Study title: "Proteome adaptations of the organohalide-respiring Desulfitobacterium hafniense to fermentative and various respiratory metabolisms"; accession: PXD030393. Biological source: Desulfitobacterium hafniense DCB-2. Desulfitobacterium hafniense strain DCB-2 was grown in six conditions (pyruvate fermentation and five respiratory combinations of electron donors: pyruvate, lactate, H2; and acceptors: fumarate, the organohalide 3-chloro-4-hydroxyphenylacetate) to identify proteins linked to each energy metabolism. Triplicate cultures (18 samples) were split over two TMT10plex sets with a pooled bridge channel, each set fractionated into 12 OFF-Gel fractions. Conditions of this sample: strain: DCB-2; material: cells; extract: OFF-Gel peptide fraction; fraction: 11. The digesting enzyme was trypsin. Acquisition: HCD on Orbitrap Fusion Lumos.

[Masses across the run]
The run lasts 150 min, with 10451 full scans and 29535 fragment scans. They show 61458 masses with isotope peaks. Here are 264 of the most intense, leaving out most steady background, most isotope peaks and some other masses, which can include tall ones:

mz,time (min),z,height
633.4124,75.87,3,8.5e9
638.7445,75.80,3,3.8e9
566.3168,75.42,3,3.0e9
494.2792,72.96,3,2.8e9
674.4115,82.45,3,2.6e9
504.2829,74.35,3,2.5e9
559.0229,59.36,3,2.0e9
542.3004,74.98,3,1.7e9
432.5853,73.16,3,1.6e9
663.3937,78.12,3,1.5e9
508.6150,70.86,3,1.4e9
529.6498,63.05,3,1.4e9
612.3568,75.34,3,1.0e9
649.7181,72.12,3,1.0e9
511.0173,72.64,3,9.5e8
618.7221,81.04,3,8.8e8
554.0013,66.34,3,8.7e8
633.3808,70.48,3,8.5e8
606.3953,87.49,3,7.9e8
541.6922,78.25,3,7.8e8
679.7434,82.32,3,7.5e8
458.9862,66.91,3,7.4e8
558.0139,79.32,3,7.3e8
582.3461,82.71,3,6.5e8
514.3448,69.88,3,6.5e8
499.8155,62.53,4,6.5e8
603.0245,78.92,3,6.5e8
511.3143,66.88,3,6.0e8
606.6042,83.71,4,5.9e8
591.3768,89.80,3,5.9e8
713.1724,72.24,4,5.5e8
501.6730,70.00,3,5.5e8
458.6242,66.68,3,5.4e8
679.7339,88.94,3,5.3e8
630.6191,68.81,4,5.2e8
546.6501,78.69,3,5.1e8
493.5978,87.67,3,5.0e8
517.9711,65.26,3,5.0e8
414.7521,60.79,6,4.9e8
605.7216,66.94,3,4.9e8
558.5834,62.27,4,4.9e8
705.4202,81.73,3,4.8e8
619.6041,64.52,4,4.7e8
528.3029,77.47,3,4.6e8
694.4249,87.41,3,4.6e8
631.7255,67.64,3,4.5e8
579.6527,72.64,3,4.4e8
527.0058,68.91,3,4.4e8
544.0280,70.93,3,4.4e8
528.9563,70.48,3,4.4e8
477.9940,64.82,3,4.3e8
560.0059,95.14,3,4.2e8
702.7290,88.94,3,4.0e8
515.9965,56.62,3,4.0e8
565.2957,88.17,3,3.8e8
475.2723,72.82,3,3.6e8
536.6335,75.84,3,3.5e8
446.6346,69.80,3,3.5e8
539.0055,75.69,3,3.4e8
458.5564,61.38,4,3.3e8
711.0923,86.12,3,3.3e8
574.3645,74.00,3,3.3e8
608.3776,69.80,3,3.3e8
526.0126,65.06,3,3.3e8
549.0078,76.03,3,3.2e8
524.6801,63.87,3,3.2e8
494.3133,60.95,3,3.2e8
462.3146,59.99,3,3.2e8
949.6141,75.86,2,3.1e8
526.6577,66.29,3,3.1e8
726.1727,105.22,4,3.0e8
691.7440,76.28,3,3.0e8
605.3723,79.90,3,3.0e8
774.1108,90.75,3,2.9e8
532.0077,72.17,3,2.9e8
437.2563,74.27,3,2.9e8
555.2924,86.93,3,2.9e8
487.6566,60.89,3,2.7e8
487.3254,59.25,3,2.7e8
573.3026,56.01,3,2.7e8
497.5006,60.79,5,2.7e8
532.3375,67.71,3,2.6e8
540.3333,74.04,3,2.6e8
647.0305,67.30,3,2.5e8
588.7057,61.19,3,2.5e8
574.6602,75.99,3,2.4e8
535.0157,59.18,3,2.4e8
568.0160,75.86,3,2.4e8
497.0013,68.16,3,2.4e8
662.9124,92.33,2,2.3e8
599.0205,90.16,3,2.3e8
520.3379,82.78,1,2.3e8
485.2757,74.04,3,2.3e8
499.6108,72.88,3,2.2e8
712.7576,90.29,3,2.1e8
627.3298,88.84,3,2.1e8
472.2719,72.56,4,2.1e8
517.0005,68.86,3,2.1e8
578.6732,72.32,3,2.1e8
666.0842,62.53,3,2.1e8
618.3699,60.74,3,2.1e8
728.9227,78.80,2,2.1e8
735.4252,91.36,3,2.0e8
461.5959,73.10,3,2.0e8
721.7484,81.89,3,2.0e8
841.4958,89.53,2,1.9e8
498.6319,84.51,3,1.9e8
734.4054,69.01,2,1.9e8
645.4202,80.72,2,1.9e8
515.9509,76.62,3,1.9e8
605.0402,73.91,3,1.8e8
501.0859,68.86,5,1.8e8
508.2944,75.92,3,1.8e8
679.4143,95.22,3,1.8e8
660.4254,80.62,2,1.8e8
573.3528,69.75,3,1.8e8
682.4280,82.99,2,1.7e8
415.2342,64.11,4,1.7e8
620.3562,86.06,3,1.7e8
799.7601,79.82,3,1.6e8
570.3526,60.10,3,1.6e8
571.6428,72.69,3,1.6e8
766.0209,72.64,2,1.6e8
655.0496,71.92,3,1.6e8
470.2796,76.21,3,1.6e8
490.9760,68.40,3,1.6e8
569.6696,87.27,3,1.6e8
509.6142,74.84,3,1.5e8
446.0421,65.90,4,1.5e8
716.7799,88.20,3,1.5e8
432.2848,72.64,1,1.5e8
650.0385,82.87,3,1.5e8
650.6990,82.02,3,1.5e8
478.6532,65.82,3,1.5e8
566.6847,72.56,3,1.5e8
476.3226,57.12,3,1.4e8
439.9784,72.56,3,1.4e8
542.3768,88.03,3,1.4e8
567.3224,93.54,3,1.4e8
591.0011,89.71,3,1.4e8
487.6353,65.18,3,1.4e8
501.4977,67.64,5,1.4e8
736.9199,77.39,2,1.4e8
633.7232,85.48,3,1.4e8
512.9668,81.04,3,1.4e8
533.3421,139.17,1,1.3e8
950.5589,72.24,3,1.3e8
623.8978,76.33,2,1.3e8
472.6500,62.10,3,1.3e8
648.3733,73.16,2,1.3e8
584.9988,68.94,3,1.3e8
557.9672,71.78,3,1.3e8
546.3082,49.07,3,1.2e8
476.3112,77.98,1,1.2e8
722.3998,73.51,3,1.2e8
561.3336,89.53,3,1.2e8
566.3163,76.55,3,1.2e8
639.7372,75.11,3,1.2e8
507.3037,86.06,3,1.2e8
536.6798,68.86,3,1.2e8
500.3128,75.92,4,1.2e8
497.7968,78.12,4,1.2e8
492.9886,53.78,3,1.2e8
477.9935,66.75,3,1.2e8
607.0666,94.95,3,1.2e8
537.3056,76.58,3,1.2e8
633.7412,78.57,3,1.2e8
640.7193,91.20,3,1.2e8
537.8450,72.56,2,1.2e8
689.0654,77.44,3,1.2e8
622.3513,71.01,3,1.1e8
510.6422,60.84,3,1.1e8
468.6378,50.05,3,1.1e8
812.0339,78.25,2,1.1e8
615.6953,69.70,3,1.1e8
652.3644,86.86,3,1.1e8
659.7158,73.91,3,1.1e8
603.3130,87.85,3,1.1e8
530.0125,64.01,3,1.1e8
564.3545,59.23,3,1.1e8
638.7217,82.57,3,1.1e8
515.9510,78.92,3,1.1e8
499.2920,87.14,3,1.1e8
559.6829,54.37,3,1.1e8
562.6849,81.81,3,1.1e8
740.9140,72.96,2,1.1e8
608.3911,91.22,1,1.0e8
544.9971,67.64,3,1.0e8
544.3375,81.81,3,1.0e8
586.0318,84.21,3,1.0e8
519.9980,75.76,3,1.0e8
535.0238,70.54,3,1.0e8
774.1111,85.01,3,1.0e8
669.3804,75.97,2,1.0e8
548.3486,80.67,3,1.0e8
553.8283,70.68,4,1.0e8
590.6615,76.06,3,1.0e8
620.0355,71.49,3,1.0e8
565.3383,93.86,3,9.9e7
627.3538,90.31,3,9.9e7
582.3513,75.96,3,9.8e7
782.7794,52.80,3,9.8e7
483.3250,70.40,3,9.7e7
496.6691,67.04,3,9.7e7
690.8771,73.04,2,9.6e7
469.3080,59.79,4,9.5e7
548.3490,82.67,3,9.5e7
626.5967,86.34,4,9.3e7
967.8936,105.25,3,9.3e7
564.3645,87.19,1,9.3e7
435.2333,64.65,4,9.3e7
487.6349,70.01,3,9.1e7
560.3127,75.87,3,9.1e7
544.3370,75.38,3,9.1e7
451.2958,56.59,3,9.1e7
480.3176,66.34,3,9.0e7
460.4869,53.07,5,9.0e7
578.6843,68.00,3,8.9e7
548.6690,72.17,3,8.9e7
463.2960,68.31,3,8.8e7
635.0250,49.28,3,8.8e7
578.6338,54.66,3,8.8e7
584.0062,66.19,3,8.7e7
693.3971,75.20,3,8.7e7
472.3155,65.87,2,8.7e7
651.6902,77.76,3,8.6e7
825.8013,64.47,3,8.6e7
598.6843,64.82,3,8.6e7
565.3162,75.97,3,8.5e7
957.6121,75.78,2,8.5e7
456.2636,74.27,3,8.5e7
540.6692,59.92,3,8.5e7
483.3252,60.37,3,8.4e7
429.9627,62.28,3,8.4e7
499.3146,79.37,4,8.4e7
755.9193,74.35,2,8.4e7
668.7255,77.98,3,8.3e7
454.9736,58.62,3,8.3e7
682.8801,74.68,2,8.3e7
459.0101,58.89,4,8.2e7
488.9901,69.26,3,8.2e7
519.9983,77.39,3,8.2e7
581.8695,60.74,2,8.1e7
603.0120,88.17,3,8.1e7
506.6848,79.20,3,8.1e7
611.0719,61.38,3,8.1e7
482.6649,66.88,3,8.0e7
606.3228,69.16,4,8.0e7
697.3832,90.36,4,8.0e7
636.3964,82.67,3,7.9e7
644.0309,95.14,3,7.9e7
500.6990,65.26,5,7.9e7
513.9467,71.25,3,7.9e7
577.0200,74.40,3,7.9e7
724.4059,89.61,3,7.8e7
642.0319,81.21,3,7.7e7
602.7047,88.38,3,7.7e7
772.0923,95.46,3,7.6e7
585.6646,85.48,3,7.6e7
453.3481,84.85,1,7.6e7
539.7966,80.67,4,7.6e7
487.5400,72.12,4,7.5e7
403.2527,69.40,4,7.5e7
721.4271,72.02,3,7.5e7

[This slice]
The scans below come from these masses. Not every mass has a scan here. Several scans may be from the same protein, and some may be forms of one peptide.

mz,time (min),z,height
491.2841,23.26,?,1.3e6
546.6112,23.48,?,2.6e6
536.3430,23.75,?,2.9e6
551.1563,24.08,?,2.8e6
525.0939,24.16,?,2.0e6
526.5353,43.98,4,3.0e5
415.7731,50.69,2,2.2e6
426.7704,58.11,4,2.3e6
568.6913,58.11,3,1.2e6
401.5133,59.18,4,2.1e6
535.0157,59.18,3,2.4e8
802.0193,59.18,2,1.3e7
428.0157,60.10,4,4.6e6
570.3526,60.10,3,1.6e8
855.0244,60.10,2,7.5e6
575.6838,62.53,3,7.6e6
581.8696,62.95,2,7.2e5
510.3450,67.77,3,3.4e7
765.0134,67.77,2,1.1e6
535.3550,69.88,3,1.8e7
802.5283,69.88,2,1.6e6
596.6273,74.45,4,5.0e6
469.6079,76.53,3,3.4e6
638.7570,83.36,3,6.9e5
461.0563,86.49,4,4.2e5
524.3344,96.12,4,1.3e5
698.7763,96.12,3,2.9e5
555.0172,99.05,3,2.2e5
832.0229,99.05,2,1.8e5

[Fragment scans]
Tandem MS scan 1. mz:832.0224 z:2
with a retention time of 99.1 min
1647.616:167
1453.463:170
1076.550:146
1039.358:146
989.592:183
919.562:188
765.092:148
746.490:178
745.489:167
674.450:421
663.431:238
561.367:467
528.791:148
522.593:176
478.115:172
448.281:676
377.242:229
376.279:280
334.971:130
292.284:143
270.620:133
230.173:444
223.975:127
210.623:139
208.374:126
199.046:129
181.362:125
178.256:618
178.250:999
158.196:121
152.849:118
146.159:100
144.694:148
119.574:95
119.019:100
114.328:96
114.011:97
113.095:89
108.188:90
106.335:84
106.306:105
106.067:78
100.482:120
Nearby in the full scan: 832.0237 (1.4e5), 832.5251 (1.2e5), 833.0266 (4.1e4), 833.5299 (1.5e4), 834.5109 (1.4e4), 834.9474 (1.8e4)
Suggested sequence: [+229.1629]-FAIIASPASTVK[+229.1629]
Confidence: 0.99
Other candidates: none
Protein: NMT1/THI5 like domain protein (Dhaf_2659, B8FW73)
Assigned peaks: 230.173: tag ion; 376.279: y(1); 377.242: b(1); 448.281: b(2); 561.367: b(3); 663.431: y(4); 674.450: b(4); 745.489: b(5); 989.592: y(8)

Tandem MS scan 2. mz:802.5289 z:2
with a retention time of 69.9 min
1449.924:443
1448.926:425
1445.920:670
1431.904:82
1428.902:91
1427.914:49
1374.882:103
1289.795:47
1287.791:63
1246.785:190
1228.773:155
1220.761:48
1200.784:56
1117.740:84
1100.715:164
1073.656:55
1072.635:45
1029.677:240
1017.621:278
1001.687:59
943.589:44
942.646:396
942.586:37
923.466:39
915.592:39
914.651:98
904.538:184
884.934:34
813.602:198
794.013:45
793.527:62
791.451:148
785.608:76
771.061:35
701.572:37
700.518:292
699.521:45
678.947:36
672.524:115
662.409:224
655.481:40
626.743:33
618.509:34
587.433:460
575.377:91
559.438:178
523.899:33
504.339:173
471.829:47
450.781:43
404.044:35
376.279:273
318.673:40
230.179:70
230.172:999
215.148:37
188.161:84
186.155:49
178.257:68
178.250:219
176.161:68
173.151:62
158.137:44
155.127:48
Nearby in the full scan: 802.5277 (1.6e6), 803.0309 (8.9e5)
Suggested sequence: [+229.1629]-K[+229.1629]LLESAQK[+229.1629]
Confidence: 0.99
Other candidates: none
Protein: Glucose-1-phosphate thymidylyltransferase (Dhaf_4472, B8FWH6)
Assigned peaks: 230.172: tag ion; 376.279: y(1); 471.829: b(4)(2+); 504.339: y(2); 559.438: a(1); 575.377: y(3); 587.433: b(1); 662.409: y(4); 672.524: a(2); 700.518: b(2); 785.608: a(3); 791.451: y(5); 793.527: prec-H2O(2+); 794.013: prec-NH3(2+); 813.602: b(3); 904.538: y(6); 914.651: a(4); 942.646: b(4); 1001.687: a(5); 1017.621: y(7); 1029.677: b(5); 1100.715: b(6); 1200.784: a(7); 1228.773: b(7)

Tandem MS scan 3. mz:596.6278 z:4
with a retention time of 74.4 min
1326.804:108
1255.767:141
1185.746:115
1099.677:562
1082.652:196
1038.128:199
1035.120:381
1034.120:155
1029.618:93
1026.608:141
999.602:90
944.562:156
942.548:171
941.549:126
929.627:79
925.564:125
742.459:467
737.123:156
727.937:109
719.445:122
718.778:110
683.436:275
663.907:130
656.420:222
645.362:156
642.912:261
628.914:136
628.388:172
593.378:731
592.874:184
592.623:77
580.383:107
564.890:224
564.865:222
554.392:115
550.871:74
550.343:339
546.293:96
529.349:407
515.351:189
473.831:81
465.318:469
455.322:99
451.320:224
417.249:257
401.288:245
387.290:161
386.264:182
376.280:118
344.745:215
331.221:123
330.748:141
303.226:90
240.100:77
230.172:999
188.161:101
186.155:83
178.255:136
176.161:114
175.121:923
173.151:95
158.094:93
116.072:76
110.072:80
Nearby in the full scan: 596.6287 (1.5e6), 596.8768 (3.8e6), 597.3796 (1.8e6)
Suggested sequence: [+229.1629]-TK[+229.1629]LQQAGVPK[+229.1629]VEIER
Confidence: 0.99
Other candidates: none
Protein: Small ribosomal subunit protein uS3 (rpsC, B8G1X2)
Assigned peaks: 158.094: y(1)-NH3; 175.121: y(1); 230.172: tag ion; 303.226: a(1); 331.221: b(1); 344.745: b(2)(2+); 401.288: b(3)(2+); 417.249: y(3); 455.322: internal PK[+229.1629]; 465.318: b(4)(2+); 529.349: b(5)(2+); 546.293: y(4); 550.343: y(7)(2+); 554.392: internal VPK[+229.1629]; 564.865: b(6)(2+); 580.383: b(10)(3+); 593.378: b(7)(2+); 628.388: y(9)(2+); 642.912: b(8)(2+); 645.362: y(5); 656.420: b(12)(3+); 663.907: y(10)(2+); 683.436: internal PK[+229.1629]VE; 727.937: y(11)(2+); 737.123: b(14)(3+); 925.564: internal PK[+229.1629]VEIE; 929.627: b(4); 1082.652: y(7)-NH3; 1099.677: y(7); 1185.746: b(7); 1255.767: y(9); 1326.804: y(10)

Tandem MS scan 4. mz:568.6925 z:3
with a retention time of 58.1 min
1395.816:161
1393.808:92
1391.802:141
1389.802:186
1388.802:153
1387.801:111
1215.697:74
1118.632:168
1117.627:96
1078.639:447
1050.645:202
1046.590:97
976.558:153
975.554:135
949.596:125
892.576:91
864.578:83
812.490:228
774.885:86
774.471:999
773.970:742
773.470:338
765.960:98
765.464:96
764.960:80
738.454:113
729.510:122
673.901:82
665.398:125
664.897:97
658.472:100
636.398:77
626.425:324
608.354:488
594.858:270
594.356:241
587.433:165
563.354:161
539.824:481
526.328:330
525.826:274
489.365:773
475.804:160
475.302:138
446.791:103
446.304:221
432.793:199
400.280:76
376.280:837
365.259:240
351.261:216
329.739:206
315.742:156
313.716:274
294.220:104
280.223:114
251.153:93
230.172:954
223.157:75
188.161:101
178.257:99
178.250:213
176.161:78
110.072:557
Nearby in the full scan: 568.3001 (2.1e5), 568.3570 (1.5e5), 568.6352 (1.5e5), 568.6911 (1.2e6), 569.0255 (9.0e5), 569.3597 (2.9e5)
Suggested sequence: [+229.1629]-K[+229.1629]AAYGEHLK[+229.1629]
Confidence: 0.99
Other candidates: none
Protein: Glucose-1-phosphate thymidylyltransferase (Dhaf_4472, B8FWH6)
Assigned peaks: 110.072: Imm-H; 223.157: internal HL-CO; 230.172: tag ion; 251.153: internal HL; 294.220: b(1)(2+); 313.716: y(3)(2+); 329.739: b(2)(2+); 365.259: b(3)(2+); 376.280: y(1); 446.791: b(4)(2+); 475.302: b(5)(2+); 475.804: b(5)(2+)+i; 489.365: y(2); 539.824: b(6)(2+); 587.433: b(1); 608.354: b(7)(2+); 626.425: y(3); 658.472: b(2); 664.897: b(8)(2+); 665.398: b(8)(2+)+i; 729.510: b(3); 812.490: y(5); 864.578: a(4); 892.576: b(4); 949.596: b(5); 975.554: y(6); 976.558: y(6)+i; 1046.590: y(7); 1050.645: a(6); 1078.639: b(6); 1117.627: y(8); 1215.697: b(7)

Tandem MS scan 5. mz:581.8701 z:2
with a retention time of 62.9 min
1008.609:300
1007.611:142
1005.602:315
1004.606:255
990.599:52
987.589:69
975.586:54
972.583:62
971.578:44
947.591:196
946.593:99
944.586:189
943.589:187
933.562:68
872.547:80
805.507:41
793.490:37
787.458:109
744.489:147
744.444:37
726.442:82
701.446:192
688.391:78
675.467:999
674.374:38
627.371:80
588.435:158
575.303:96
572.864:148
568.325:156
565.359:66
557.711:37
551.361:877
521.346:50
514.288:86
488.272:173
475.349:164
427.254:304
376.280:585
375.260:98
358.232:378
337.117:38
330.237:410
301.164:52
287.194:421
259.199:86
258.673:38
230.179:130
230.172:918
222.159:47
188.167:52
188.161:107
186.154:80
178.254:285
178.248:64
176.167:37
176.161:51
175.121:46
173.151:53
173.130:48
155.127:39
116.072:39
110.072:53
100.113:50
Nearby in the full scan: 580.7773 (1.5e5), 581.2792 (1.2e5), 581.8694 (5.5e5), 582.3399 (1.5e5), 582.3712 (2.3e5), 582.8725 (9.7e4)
Suggested sequence: [+229.1629]-GSNSLVK[+229.1629]
Confidence: 0.95
Other candidates: none
Protein: Acyltransferase 3 (Dhaf_3644, B8FQX4)
Assigned peaks: 230.172: tag ion; 259.199: a(1); 287.194: b(1); 376.280: y(1); 475.349: y(2); 488.272: b(3); 572.864: prec-H2O(2+); 575.303: b(4); 588.435: y(3); 675.467: y(4); 688.391: b(5); 787.458: b(6)

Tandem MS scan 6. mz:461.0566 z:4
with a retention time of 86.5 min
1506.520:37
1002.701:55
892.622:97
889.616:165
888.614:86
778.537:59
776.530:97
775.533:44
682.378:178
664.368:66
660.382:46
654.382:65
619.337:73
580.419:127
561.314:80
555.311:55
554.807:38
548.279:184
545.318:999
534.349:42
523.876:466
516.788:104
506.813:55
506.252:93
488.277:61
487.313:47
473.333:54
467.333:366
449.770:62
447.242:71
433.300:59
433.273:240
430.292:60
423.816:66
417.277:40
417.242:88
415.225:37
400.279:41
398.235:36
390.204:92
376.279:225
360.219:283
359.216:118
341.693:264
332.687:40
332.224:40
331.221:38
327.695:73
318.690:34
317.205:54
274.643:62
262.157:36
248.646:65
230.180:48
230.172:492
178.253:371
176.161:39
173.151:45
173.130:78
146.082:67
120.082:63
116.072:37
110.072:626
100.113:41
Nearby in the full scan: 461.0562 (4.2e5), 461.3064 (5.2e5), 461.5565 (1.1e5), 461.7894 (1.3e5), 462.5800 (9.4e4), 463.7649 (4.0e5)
Suggested sequence: [+229.1629]-SLDHLISLK[+229.1629]K[+229.1629]
Confidence: 0.99
Other candidates: none
Protein: Exonuclease RNase T and DNA polymerase III (Dhaf_2950, B8FYQ0)
Assigned peaks: 110.072: Imm-H; 230.172: tag ion; 317.205: b(1); 332.687: b(4)-H2O(2+); 341.693: b(4)(2+); 376.279: y(1); 398.235: b(5)(2+); 423.816: y(3)(2+); 430.292: b(2); 467.333: y(4)(2+); 523.876: y(5)(2+); 545.318: b(3); 580.419: y(6)(2+); 654.382: a(4); 664.368: b(4)-H2O; 682.378: b(4)

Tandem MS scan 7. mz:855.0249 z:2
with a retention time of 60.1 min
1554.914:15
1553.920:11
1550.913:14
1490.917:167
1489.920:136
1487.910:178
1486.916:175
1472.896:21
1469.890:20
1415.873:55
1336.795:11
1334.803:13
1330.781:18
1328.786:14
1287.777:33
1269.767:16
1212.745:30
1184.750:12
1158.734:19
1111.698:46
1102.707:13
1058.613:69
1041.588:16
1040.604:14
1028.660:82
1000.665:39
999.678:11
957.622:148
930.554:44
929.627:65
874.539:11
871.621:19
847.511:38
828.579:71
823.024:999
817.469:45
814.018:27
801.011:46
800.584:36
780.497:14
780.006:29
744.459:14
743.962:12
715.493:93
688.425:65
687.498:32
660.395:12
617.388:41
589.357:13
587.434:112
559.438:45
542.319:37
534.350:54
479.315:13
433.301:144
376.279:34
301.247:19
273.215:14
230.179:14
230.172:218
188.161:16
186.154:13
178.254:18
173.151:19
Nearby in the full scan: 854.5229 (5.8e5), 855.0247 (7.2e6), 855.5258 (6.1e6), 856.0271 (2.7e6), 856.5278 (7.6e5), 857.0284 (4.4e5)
Suggested sequence: [+229.1629]-K[+229.1629]QLEAM[+15.9949]TGK[+229.1629]
Confidence: 0.99
Other candidates: none
Protein: Small ribosomal subunit protein uS3 (rpsC, B8G1X2)
Assigned peaks: 230.172: tag ion; 376.279: y(1); 433.301: y(2); 479.315: b(4)(2+); 534.350: y(3); 559.438: a(1); 587.434: b(1); 617.388: y(4)-CH4SO; 687.498: a(2); 688.425: y(5)-CH4SO; 715.493: b(2); 800.584: a(3); 817.469: y(6)-CH4SO; 823.024: prec-CH4SO(2+); 828.579: b(3); 929.627: a(4); 930.554: y(7)-CH4SO; 957.622: b(4); 1000.665: a(5); 1028.660: b(5); 1058.613: y(8)-CH4SO; 1111.698: b(6)-CH4SO; 1212.745: b(7)-CH4SO; 1269.767: b(8)-CH4SO

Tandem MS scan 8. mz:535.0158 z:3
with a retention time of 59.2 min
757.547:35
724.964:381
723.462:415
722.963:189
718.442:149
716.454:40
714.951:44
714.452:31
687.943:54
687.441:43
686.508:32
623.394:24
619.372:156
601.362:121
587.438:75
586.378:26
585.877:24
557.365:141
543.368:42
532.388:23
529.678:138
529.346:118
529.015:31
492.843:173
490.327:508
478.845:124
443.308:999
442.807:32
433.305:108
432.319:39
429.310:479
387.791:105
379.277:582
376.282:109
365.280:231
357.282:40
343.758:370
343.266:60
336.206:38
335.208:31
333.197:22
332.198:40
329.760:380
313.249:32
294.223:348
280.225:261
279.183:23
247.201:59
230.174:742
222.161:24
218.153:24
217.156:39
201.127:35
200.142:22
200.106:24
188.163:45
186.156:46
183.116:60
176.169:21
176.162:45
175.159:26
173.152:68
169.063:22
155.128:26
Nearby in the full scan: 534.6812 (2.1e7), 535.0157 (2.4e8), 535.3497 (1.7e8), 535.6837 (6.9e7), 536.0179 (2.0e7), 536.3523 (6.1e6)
Suggested sequence: [+229.1629]-K[+229.1629]VAQVEGGK[+229.1629]
Confidence: 0.99
Other candidates: none
Protein: Small ribosomal subunit protein uS3 (rpsC, B8G1X2)
Assigned peaks: 200.106: internal AQ; 217.156: y(2)(2+); 230.174: tag ion; 294.223: b(1)(2+); 343.758: b(2)(2+); 376.282: y(1); 379.277: b(3)(2+); 433.305: y(2); 443.308: b(4)(2+); 490.327: y(3); 492.843: b(5)(2+); 529.015: prec-H2O(3+); 529.346: prec-NH3(3+); 529.678: prec-NH3(3+)+i; 557.365: b(6)(2+); 585.877: b(7)(2+); 586.378: b(7)(2+)+i; 587.438: b(1); 601.362: y(4)-H2O; 619.372: y(4); 686.508: b(2); 718.442: y(5); 757.547: b(3)

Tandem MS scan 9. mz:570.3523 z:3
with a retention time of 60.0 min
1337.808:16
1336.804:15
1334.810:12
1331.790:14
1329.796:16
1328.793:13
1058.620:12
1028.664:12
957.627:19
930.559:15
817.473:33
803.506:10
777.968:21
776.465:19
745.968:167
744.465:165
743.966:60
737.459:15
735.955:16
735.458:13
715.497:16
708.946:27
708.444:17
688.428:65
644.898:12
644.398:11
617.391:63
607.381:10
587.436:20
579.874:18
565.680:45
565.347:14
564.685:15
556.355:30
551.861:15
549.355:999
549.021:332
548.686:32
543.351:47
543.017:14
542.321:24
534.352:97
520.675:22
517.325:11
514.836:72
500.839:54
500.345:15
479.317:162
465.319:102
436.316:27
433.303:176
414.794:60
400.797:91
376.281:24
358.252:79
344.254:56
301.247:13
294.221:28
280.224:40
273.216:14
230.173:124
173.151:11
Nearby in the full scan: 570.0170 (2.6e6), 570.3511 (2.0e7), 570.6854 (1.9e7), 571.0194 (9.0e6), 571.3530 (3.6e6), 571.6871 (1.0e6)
The same neutral mass as scan 7, at another charge and at about the same time. Shared peaks include that scan's b(1), b(2), b(4), b(4)(2+), b(5), y(1), y(2) and y(3).
Suggested sequence: [+229.1629]-K[+229.1629]QLEAM[+15.9949]TGK[+229.1629]
Confidence: 0.99
Other candidates: none
Protein: Small ribosomal subunit protein uS3 (rpsC, B8G1X2)
Assigned peaks: 230.173: tag ion; 294.221: b(1)(2+); 358.252: b(2)(2+); 376.281: y(1); 414.794: b(3)(2+); 433.303: y(2); 479.317: b(4)(2+); 514.836: b(5)(2+); 517.325: y(3)-NH3; 534.352: y(3); 549.021: prec-CH4SO(3+); 587.436: b(1); 617.391: y(4)-CH4SO; 688.428: y(5)-CH4SO; 715.497: b(2); 817.473: y(6)-CH4SO; 930.559: y(7)-CH4SO; 957.627: b(4); 1028.664: b(5); 1058.620: y(8)-CH4SO

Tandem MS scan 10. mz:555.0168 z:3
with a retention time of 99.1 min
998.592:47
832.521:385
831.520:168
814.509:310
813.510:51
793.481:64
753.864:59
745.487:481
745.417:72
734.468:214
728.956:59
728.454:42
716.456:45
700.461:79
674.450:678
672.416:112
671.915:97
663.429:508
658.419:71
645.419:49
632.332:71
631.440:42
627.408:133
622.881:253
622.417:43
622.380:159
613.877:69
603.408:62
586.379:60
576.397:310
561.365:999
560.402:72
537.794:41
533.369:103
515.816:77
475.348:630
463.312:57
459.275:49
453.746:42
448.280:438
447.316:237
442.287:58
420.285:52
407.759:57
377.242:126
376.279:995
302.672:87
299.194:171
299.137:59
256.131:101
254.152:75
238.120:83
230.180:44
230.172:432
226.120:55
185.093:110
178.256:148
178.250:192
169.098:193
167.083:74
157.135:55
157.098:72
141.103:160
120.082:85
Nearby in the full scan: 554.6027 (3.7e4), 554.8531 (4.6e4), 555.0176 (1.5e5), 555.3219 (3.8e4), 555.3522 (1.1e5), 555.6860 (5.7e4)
The same neutral mass as scan 1, in a different charge state and at about the same time. The peaks in common include that scan's b(1), b(2), b(3), b(4), b(5), y(1) and y(4).
Suggested sequence: [+229.1629]-FAIIASPASTVK[+229.1629]
Confidence: 0.99
Other candidates: none
Protein: NMT1/THI5 like domain protein (Dhaf_2659, B8FW73)
Assigned peaks: 120.082: Imm-F; 141.103: internal PA-CO; 157.098: internal SP-CO; 167.083: internal SP-H2O; 169.098: internal PA; 185.093: internal SP; 230.172: tag ion; 238.120: internal ASP-H2O; 256.131: internal ASP; 376.279: y(1); 377.242: b(1); 420.285: a(2); 448.280: b(2); 475.348: y(2); 533.369: a(3); 561.365: b(3); 576.397: y(3); 645.419: y(4)-H2O; 663.429: y(4); 674.450: b(4); 716.456: y(5)-H2O; 734.468: y(5); 745.487: b(5); 813.510: y(6)-H2O; 814.509: b(6)-H2O; 831.520: y(6); 832.521: b(6)

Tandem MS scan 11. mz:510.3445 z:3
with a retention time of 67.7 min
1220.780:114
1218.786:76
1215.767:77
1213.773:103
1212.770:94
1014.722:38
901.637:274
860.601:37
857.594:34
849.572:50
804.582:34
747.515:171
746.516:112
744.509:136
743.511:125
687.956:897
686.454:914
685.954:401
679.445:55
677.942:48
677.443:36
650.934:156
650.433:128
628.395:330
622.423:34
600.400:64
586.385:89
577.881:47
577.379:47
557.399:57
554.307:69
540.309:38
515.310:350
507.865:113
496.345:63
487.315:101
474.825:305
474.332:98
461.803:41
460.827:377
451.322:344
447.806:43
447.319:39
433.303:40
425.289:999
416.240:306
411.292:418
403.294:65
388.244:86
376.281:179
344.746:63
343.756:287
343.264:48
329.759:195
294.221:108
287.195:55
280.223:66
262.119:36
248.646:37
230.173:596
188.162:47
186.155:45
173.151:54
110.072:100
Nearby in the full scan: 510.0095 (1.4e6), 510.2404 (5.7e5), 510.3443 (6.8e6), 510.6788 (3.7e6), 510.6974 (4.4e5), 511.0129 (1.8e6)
Suggested sequence: [+229.1629]-GEVLPAK[+229.1629]K[+229.1629]
Confidence: 0.99
Other candidates: none
Protein: Small ribosomal subunit protein uS3 (rpsC, B8G1X2)
Assigned peaks: 230.173: tag ion; 287.195: b(1); 376.281: y(1); 388.244: a(2); 416.240: b(2); 451.322: y(4)(2+); 487.315: a(3); 507.865: y(5)(2+); 515.310: b(3); 557.399: y(6)(2+); 577.379: b(7)(2+); 577.881: b(7)(2+)+i; 600.400: a(4); 628.395: b(4); 804.582: y(3); 901.637: y(4); 1014.722: y(5)

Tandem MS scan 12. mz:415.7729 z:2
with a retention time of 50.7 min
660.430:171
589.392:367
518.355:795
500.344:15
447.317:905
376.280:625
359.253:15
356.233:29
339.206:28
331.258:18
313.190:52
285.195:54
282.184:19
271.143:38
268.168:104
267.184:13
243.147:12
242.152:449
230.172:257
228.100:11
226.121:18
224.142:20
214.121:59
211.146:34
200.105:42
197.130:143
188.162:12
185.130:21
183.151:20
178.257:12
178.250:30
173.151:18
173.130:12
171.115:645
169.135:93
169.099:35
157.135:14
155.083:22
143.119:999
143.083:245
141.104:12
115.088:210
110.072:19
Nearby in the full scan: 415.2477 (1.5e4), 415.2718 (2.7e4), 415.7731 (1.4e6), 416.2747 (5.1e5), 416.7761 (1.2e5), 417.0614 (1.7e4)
Suggested sequence: GLAAAAK[+229.1629]
Confidence: 0.98
Other candidates: none
Protein: Elongation factor Ts (tsf, B8FRG4)
Assigned peaks: 115.088: internal AA-CO; 143.083: internal AA; 143.119: a(2); 157.135: internal LA-CO; 171.115: b(2); 185.130: internal LA; 214.121: internal AAA; 224.142: b(3)-H2O; 230.172: tag ion; 242.152: b(3); 285.195: a(4); 313.190: b(4); 359.253: y(1)-NH3; 376.280: y(1); 447.317: y(2); 500.344: y(3)-H2O; 518.355: y(3); 589.392: y(4); 660.430: y(5)

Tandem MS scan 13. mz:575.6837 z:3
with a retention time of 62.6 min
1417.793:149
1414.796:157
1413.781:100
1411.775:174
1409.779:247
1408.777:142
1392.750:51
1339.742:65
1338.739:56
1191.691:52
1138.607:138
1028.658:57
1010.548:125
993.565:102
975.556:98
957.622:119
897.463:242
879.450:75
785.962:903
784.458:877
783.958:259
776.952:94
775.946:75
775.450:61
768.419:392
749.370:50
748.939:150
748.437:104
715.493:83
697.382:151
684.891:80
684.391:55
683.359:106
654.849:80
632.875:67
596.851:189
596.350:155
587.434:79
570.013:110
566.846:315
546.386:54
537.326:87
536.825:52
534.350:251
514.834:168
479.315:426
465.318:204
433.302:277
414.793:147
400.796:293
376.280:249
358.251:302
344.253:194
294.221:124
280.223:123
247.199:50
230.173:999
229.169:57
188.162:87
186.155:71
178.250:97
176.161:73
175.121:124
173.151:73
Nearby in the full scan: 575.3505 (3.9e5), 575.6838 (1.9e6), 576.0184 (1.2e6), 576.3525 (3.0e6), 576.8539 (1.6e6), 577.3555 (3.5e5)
Against scan 7, the neutral mass is about 15.99 Da heavier. Shared peaks include that scan's b(1), b(2), b(4), b(4)(2+), b(5), y(1), y(2) and y(3).
Suggested sequence: [+229.1629]-K[+229.1629]QLEAM[+31.9898]TGK[+229.1629]
Confidence: 0.90
Other candidates: none
Protein: Small ribosomal subunit protein uS3 (rpsC, B8G1X2)
Assigned peaks: 230.173: tag ion; 294.221: b(1)(2+); 358.251: b(2)(2+); 376.280: y(1); 414.793: b(3)(2+); 433.302: y(2); 479.315: b(4)(2+); 514.834: b(5)(2+); 534.350: y(3); 570.013: prec-NH3(3+); 587.434: b(1); 596.350: b(6)(2+); 596.851: b(6)(2+)+i; 697.382: y(4); 715.493: b(2); 768.419: y(5); 879.450: y(6)-H2O; 897.463: y(6); 957.622: b(4); 1010.548: y(7); 1028.658: b(5); 1138.607: y(8); 1191.691: b(6)

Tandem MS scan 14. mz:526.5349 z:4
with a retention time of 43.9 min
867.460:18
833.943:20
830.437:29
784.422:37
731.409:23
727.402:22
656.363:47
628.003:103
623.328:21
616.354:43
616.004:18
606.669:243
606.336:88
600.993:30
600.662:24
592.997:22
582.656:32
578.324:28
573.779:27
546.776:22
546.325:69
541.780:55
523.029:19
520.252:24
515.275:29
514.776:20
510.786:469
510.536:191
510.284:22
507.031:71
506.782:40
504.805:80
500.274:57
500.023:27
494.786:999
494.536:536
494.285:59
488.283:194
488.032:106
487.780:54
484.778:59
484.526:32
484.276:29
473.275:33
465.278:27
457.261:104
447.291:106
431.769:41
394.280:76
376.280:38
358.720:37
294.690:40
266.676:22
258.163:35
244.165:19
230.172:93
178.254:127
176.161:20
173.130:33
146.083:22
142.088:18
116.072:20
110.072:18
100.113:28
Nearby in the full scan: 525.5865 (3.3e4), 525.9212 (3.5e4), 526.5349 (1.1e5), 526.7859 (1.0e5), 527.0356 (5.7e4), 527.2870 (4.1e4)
Suggested sequence: [+229.1629]-ERTGAGM[+15.9949]M[+15.9949]DC[+57.0215]K[+229.1629]K[+229.1629]
Confidence: 0.65
Other candidates: none
Protein: Elongation factor Ts (tsf, B8FRG4), if the peptide is right
Assigned peaks: 230.172: tag ion; 258.163: b(2)(2+); 376.280: y(1); 447.291: y(3)(2+); 504.805: y(4)(2+); 510.536: prec-CH4SO(4+); 546.325: y(5)-CH4SO(2+); 578.324: y(5)(2+); 656.363: b(4)-NH3; 727.402: b(5)-NH3; 784.422: b(6)-NH3

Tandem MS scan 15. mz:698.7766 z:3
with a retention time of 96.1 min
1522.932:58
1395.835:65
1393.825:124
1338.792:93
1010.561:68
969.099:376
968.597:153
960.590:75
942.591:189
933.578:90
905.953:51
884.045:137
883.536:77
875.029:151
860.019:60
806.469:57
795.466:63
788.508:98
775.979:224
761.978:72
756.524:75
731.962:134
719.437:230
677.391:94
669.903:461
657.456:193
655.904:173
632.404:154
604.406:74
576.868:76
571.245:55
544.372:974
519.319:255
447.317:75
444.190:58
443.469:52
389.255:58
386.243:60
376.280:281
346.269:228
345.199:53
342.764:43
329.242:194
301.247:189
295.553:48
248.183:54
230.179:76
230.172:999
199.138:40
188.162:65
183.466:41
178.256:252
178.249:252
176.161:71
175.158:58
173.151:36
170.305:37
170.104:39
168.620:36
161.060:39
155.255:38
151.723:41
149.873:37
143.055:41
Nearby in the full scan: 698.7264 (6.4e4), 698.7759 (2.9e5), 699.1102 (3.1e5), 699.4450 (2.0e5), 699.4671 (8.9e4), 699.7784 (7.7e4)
Suggested sequence: [+229.1629]-VW[+3.9949]IYK[+229.1629]GEVLPAK[+229.1629]
Confidence: 0.90
Other candidates: none
Protein: Small ribosomal subunit protein uS3 (rpsC, B8G1X2)
Assigned peaks: 230.172: tag ion; 301.247: a(1); 329.242: b(1); 376.280: y(1); 447.317: y(2); 519.319: b(2); 544.372: y(3); 576.868: b(5)(2+); 604.406: a(3); 632.404: b(3); 657.456: y(4); 669.903: b(7)(2+); 719.437: b(8)(2+); 731.962: y(9)(2+); 756.524: y(5); 775.979: b(9)(2+); 788.508: y(10)(2+); 795.466: b(4); 860.019: b(11)(2+); 875.029: y(11)-NH3(2+); 883.536: y(11)(2+); 884.045: y(11)(2+)+i; 942.591: y(7); 1338.792: b(7)

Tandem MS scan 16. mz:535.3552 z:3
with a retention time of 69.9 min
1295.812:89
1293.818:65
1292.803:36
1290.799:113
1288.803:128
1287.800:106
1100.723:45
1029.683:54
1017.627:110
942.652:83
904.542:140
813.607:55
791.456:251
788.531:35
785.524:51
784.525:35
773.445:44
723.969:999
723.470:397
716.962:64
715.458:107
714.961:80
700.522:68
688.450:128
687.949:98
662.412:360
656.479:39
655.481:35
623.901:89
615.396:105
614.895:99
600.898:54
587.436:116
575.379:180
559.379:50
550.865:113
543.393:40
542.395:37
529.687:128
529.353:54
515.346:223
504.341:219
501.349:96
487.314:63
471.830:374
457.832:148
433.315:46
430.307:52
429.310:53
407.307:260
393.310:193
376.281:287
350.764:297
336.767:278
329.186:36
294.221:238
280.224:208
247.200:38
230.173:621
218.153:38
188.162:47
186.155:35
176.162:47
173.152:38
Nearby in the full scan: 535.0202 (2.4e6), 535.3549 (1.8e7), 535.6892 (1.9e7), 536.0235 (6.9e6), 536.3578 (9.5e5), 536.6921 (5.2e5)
Same neutral mass as scan 2, in a different charge state and at about the same time. The peaks in common include that scan's b(6), y(1), y(2), y(3), y(4), y(5), y(6) and y(7).
Suggested sequence: [+229.1629]-K[+229.1629]LLESAQK[+229.1629]
Confidence: 0.99
Other candidates: none
Protein: Glucose-1-phosphate thymidylyltransferase (Dhaf_4472, B8FWH6)
Assigned peaks: 230.173: tag ion; 294.221: b(1)(2+); 350.764: b(2)(2+); 376.281: y(1); 407.307: b(3)(2+); 471.830: b(4)(2+); 487.314: y(2)-NH3; 504.341: y(2); 515.346: b(5)(2+); 529.353: prec-H2O(3+); 529.687: prec-NH3(3+); 550.865: b(6)(2+); 575.379: y(3); 587.436: b(1); 614.895: b(7)(2+); 615.396: b(7)(2+)+i; 662.412: y(4); 700.522: b(2); 773.445: y(5)-H2O; 791.456: y(5); 813.607: b(3); 904.542: y(6); 942.652: b(4); 1017.627: y(7); 1029.683: b(5); 1100.723: b(6)

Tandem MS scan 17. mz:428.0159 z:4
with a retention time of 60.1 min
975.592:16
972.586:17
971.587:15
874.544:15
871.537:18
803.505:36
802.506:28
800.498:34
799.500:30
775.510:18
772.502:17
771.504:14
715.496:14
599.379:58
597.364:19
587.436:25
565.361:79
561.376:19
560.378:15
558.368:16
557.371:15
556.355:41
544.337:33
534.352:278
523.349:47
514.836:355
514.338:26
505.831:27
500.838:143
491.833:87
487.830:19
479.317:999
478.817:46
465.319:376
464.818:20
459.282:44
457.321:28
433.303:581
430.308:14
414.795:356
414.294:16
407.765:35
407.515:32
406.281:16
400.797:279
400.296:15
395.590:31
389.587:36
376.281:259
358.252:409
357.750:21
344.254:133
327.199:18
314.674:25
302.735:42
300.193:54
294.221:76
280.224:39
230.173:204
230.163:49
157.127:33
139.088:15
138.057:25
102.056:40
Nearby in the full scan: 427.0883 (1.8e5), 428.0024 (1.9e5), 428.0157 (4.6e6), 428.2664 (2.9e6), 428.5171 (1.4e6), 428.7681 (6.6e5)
Same neutral mass as scan 9, in a different charge state and at about the same time. Recurring here: scan 9's b(2), b(2)(2+), b(3)(2+), b(4)(2+), b(5)(2+), y(1), y(2) and y(3).
Suggested sequence: [+229.1629]-K[+229.1629]QLEAM[+15.9949]TGK[+229.1629]
Confidence: 0.99
Other candidates: none
Protein: Small ribosomal subunit protein uS3 (rpsC, B8G1X2)
Assigned peaks: 102.056: Imm-E; 230.173: tag ion; 294.221: b(1)(2+); 358.252: b(2)(2+); 376.281: y(1); 406.281: b(3)-NH3(2+); 414.795: b(3)(2+); 433.303: y(2); 479.317: b(4)(2+); 505.831: b(5)-H2O(2+); 514.836: b(5)(2+); 534.352: y(3); 587.436: b(1); 715.496: b(2)

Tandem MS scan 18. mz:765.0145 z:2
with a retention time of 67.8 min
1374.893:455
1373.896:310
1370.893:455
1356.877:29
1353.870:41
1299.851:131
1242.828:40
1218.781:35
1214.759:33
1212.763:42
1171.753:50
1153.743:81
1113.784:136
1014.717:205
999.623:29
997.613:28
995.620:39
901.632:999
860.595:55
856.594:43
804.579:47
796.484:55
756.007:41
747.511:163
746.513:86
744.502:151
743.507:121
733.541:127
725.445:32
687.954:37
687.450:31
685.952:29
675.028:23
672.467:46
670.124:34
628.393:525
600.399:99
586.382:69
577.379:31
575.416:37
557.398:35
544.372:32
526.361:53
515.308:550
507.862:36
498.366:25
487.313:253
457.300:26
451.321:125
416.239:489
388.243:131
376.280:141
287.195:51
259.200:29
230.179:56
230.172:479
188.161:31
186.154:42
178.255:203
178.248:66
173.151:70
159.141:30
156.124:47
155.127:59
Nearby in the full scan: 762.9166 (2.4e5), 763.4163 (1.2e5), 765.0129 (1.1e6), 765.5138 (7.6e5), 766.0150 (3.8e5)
Same neutral mass as scan 11, at another charge and at about the same time. The peaks in common include scan 11's b(7)(2+), y(1), y(3), y(4), y(4)(2+), y(5), y(5)(2+) and y(6)(2+).
Suggested sequence: [+229.1629]-GEVLPAK[+229.1629]K[+229.1629]
Confidence: 0.99
Other candidates: none
Protein: Small ribosomal subunit protein uS3 (rpsC, B8G1X2)
Assigned peaks: 230.172: tag ion; 259.200: a(1); 287.195: b(1); 376.280: y(1); 388.243: a(2); 416.239: b(2); 451.321: y(4)(2+); 487.313: a(3); 507.862: y(5)(2+); 515.308: b(3); 526.361: internal PAK[+229.1629]; 557.398: y(6)(2+); 577.379: b(7)(2+); 600.399: a(4); 628.393: b(4); 725.445: b(5); 733.541: y(2); 756.007: prec-H2O(2+); 796.484: b(6); 804.579: y(3); 901.632: y(4); 1014.717: y(5); 1113.784: y(6); 1153.743: b(7); 1242.828: y(7)

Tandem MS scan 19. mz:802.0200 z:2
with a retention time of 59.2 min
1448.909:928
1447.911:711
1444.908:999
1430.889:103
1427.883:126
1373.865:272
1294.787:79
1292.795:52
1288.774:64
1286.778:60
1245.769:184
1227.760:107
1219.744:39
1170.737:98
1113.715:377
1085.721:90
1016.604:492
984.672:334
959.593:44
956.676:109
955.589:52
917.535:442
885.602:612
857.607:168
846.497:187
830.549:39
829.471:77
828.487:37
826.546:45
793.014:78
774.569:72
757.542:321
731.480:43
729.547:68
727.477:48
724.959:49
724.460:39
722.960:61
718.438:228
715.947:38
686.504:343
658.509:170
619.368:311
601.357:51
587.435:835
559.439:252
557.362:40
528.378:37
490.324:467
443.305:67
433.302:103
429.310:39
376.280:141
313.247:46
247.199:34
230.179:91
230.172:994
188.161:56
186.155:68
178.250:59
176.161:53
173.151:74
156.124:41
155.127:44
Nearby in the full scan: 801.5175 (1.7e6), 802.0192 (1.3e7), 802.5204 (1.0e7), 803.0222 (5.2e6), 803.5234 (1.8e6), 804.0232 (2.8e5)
Same neutral mass as scan 8, at another charge and at about the same time. Shared peaks include scan 8's b(3), b(4)(2+), b(6)(2+), y(1), y(2), y(3), y(4) and y(5).
Suggested sequence: [+229.1629]-K[+229.1629]VAQVEGGK[+229.1629]
Confidence: 0.99
Other candidates: none
Protein: Small ribosomal subunit protein uS3 (rpsC, B8G1X2)
Assigned peaks: 230.172: tag ion; 376.280: y(1); 433.302: y(2); 443.305: b(4)(2+); 490.324: y(3); 557.362: b(6)(2+); 559.439: a(1); 587.435: b(1); 601.357: y(4)-H2O; 619.368: y(4); 658.509: a(2); 686.504: b(2); 718.438: y(5); 729.547: a(3); 757.542: b(3); 793.014: prec-H2O(2+); 828.487: y(6)-H2O; 829.471: y(6)-NH3; 846.497: y(6); 857.607: a(4); 885.602: b(4); 917.535: y(7); 956.676: a(5); 984.672: b(5); 1016.604: y(8); 1085.721: a(6); 1113.715: b(6); 1170.737: b(7); 1227.760: b(8)

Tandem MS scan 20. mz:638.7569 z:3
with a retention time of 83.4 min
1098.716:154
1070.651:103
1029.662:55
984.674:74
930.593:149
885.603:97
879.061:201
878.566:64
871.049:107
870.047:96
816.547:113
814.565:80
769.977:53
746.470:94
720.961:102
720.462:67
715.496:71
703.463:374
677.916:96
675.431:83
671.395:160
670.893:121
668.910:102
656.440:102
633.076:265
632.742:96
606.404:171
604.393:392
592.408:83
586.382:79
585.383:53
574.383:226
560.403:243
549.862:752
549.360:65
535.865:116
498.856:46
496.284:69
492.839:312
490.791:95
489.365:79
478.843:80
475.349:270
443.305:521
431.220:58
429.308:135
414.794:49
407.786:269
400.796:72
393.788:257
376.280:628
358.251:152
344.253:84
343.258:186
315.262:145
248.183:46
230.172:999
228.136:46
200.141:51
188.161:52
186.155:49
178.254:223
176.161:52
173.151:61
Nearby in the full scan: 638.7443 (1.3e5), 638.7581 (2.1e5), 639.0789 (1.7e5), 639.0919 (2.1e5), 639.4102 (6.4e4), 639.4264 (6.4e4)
Suggested sequence: [+229.1629]-K[+229.1629]QVAVNIVEVK[+229.1629]
Confidence: 0.99
Other candidates: none
Protein: Small ribosomal subunit protein uS3 (rpsC, B8G1X2)
Assigned peaks: 200.141: internal QV-CO; 228.136: internal QV; 230.172: tag ion; 358.251: b(2)(2+); 376.280: y(1); 407.786: b(3)(2+); 443.305: b(4)(2+); 475.349: y(2); 492.839: b(5)(2+); 549.862: b(6)(2+); 586.382: y(3)-H2O; 604.393: y(3); 606.404: b(7)(2+); 633.076: prec-NH3(3+); 703.463: y(4); 715.496: b(2); 720.462: b(9)(2+); 720.961: b(9)(2+)+i; 814.565: b(3); 816.547: y(5); 885.603: b(4); 930.593: y(6); 984.674: b(5); 1029.662: y(7); 1098.716: b(6)

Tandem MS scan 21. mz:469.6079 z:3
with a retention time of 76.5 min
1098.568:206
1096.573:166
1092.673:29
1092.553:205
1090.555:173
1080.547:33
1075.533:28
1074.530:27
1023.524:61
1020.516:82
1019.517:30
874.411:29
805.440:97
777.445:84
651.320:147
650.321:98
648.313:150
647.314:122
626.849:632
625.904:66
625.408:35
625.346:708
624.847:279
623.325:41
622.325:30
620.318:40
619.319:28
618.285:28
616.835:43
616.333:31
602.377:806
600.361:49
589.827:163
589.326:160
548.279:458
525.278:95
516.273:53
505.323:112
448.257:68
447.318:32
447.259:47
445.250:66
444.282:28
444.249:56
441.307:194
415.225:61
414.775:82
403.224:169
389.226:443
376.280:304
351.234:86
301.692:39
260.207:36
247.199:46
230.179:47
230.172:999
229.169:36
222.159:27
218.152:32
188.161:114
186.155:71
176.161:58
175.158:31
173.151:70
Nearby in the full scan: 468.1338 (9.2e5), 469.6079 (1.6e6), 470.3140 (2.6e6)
Suggested sequence: no confident match

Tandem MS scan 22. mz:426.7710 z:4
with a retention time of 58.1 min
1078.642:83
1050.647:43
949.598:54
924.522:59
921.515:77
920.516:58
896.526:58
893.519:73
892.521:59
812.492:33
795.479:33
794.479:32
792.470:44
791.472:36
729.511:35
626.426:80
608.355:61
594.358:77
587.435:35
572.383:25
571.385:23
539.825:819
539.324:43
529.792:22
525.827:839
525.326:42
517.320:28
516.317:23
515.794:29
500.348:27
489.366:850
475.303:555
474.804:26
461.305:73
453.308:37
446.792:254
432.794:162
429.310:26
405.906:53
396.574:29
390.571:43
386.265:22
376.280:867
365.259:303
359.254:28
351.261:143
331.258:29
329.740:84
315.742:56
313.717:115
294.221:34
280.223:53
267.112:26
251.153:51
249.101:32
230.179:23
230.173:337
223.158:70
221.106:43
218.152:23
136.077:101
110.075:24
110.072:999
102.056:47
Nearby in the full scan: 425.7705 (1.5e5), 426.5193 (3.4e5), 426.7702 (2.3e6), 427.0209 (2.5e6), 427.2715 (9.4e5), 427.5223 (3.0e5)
Same neutral mass as scan 4, in a different charge state and at about the same time. Shared peaks include that scan's b(6), b(6)(2+), b(7)(2+), y(1), y(2), y(3), y(3)(2+) and y(5).
Suggested sequence: [+229.1629]-K[+229.1629]AAYGEHLK[+229.1629]
Confidence: 0.99
Other candidates: none
Protein: Glucose-1-phosphate thymidylyltransferase (Dhaf_4472, B8FWH6)
Assigned peaks: 102.056: Imm-E; 110.072: Imm-H; 136.077: Imm-Y; 223.158: internal HL-CO; 230.173: tag ion; 249.101: internal EH-H2O; 251.153: internal HL; 267.112: internal EH; 294.221: b(1)(2+); 313.717: y(3)(2+); 329.740: b(2)(2+); 359.254: y(1)-NH3; 365.259: b(3)(2+); 376.280: y(1); 405.906: b(7)(3+); 446.792: b(4)(2+); 475.303: b(5)(2+); 489.366: y(2); 539.825: b(6)(2+); 587.435: b(1); 608.355: b(7)(2+); 626.426: y(3); 729.511: b(3); 794.479: y(5)-H2O; 795.479: y(5)-H2O+i; 812.492: y(5); 949.598: b(5); 1050.647: a(6); 1078.642: b(6)

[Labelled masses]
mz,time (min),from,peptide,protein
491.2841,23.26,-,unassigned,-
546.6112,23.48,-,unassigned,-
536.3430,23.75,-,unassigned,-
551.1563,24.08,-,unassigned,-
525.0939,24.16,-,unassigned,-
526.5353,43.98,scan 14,[+229.1629]-ERTGAGM[+15.9949]M[+15.9949]DC[+57.0215]K[+229.1629]K[+229.1629] (uncertain),"tsf, if the peptide is right"
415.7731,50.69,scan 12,GLAAAAK[+229.1629],tsf
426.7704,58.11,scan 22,[+229.1629]-K[+229.1629]AAYGEHLK[+229.1629],Glucose-1-phosphate thymidylyltransferase (B8FWH6)
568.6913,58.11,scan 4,[+229.1629]-K[+229.1629]AAYGEHLK[+229.1629],Glucose-1-phosphate thymidylyltransferase (B8FWH6)
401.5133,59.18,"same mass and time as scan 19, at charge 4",[+229.1629]-K[+229.1629]VAQVEGGK[+229.1629],rpsC
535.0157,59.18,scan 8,[+229.1629]-K[+229.1629]VAQVEGGK[+229.1629],rpsC
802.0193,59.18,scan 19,[+229.1629]-K[+229.1629]VAQVEGGK[+229.1629],rpsC
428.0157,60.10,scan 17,[+229.1629]-K[+229.1629]QLEAM[+15.9949]TGK[+229.1629],rpsC
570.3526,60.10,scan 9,[+229.1629]-K[+229.1629]QLEAM[+15.9949]TGK[+229.1629],rpsC
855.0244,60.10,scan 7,[+229.1629]-K[+229.1629]QLEAM[+15.9949]TGK[+229.1629],rpsC
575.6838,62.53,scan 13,[+229.1629]-K[+229.1629]QLEAM[+31.9898]TGK[+229.1629],rpsC
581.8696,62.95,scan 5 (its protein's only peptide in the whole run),[+229.1629]-GSNSLVK[+229.1629],Acyltransferase 3 (B8FQX4) (rests on one peptide)
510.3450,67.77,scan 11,[+229.1629]-GEVLPAK[+229.1629]K[+229.1629],rpsC
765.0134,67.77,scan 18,[+229.1629]-GEVLPAK[+229.1629]K[+229.1629],rpsC
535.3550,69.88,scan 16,[+229.1629]-K[+229.1629]LLESAQK[+229.1629],Glucose-1-phosphate thymidylyltransferase (B8FWH6)
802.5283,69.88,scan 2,[+229.1629]-K[+229.1629]LLESAQK[+229.1629],Glucose-1-phosphate thymidylyltransferase (B8FWH6)
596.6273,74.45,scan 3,[+229.1629]-TK[+229.1629]LQQAGVPK[+229.1629]VEIER,rpsC
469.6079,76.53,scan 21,unassigned,-
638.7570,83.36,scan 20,[+229.1629]-K[+229.1629]QVAVNIVEVK[+229.1629],rpsC
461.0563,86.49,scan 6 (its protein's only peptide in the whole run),[+229.1629]-SLDHLISLK[+229.1629]K[+229.1629],Exonuclease RNase T and DNA polymerase III (B8FYQ0) (rests on one peptide)
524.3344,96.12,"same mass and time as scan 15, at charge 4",[+229.1629]-VW[+3.9949]IYK[+229.1629]GEVLPAK[+229.1629],rpsC
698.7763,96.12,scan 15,[+229.1629]-VW[+3.9949]IYK[+229.1629]GEVLPAK[+229.1629],rpsC
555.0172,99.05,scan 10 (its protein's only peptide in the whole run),[+229.1629]-FAIIASPASTVK[+229.1629],NMT1/THI5 like domain protein (B8FW73) (rests on one peptide)
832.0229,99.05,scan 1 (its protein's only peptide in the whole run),[+229.1629]-FAIIASPASTVK[+229.1629],NMT1/THI5 like domain protein (B8FW73) (rests on one peptide)

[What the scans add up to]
- Scans 2, 4, 16 and 22: 2 peptides of Glucose-1-phosphate thymidylyltransferase (Dhaf_4472, B8FWH6). These scans cover residues 265-272 and 275-283 of its 292 residues.
- Scans 3, 7, 8, 9, 11, 13, 15, 17, 18, 19 and 20: 6 peptides of Small ribosomal subunit protein uS3 (rpsC, B8G1X2). These scans cover residues 44-58, 88-106 and 199-219 of its 219 residues.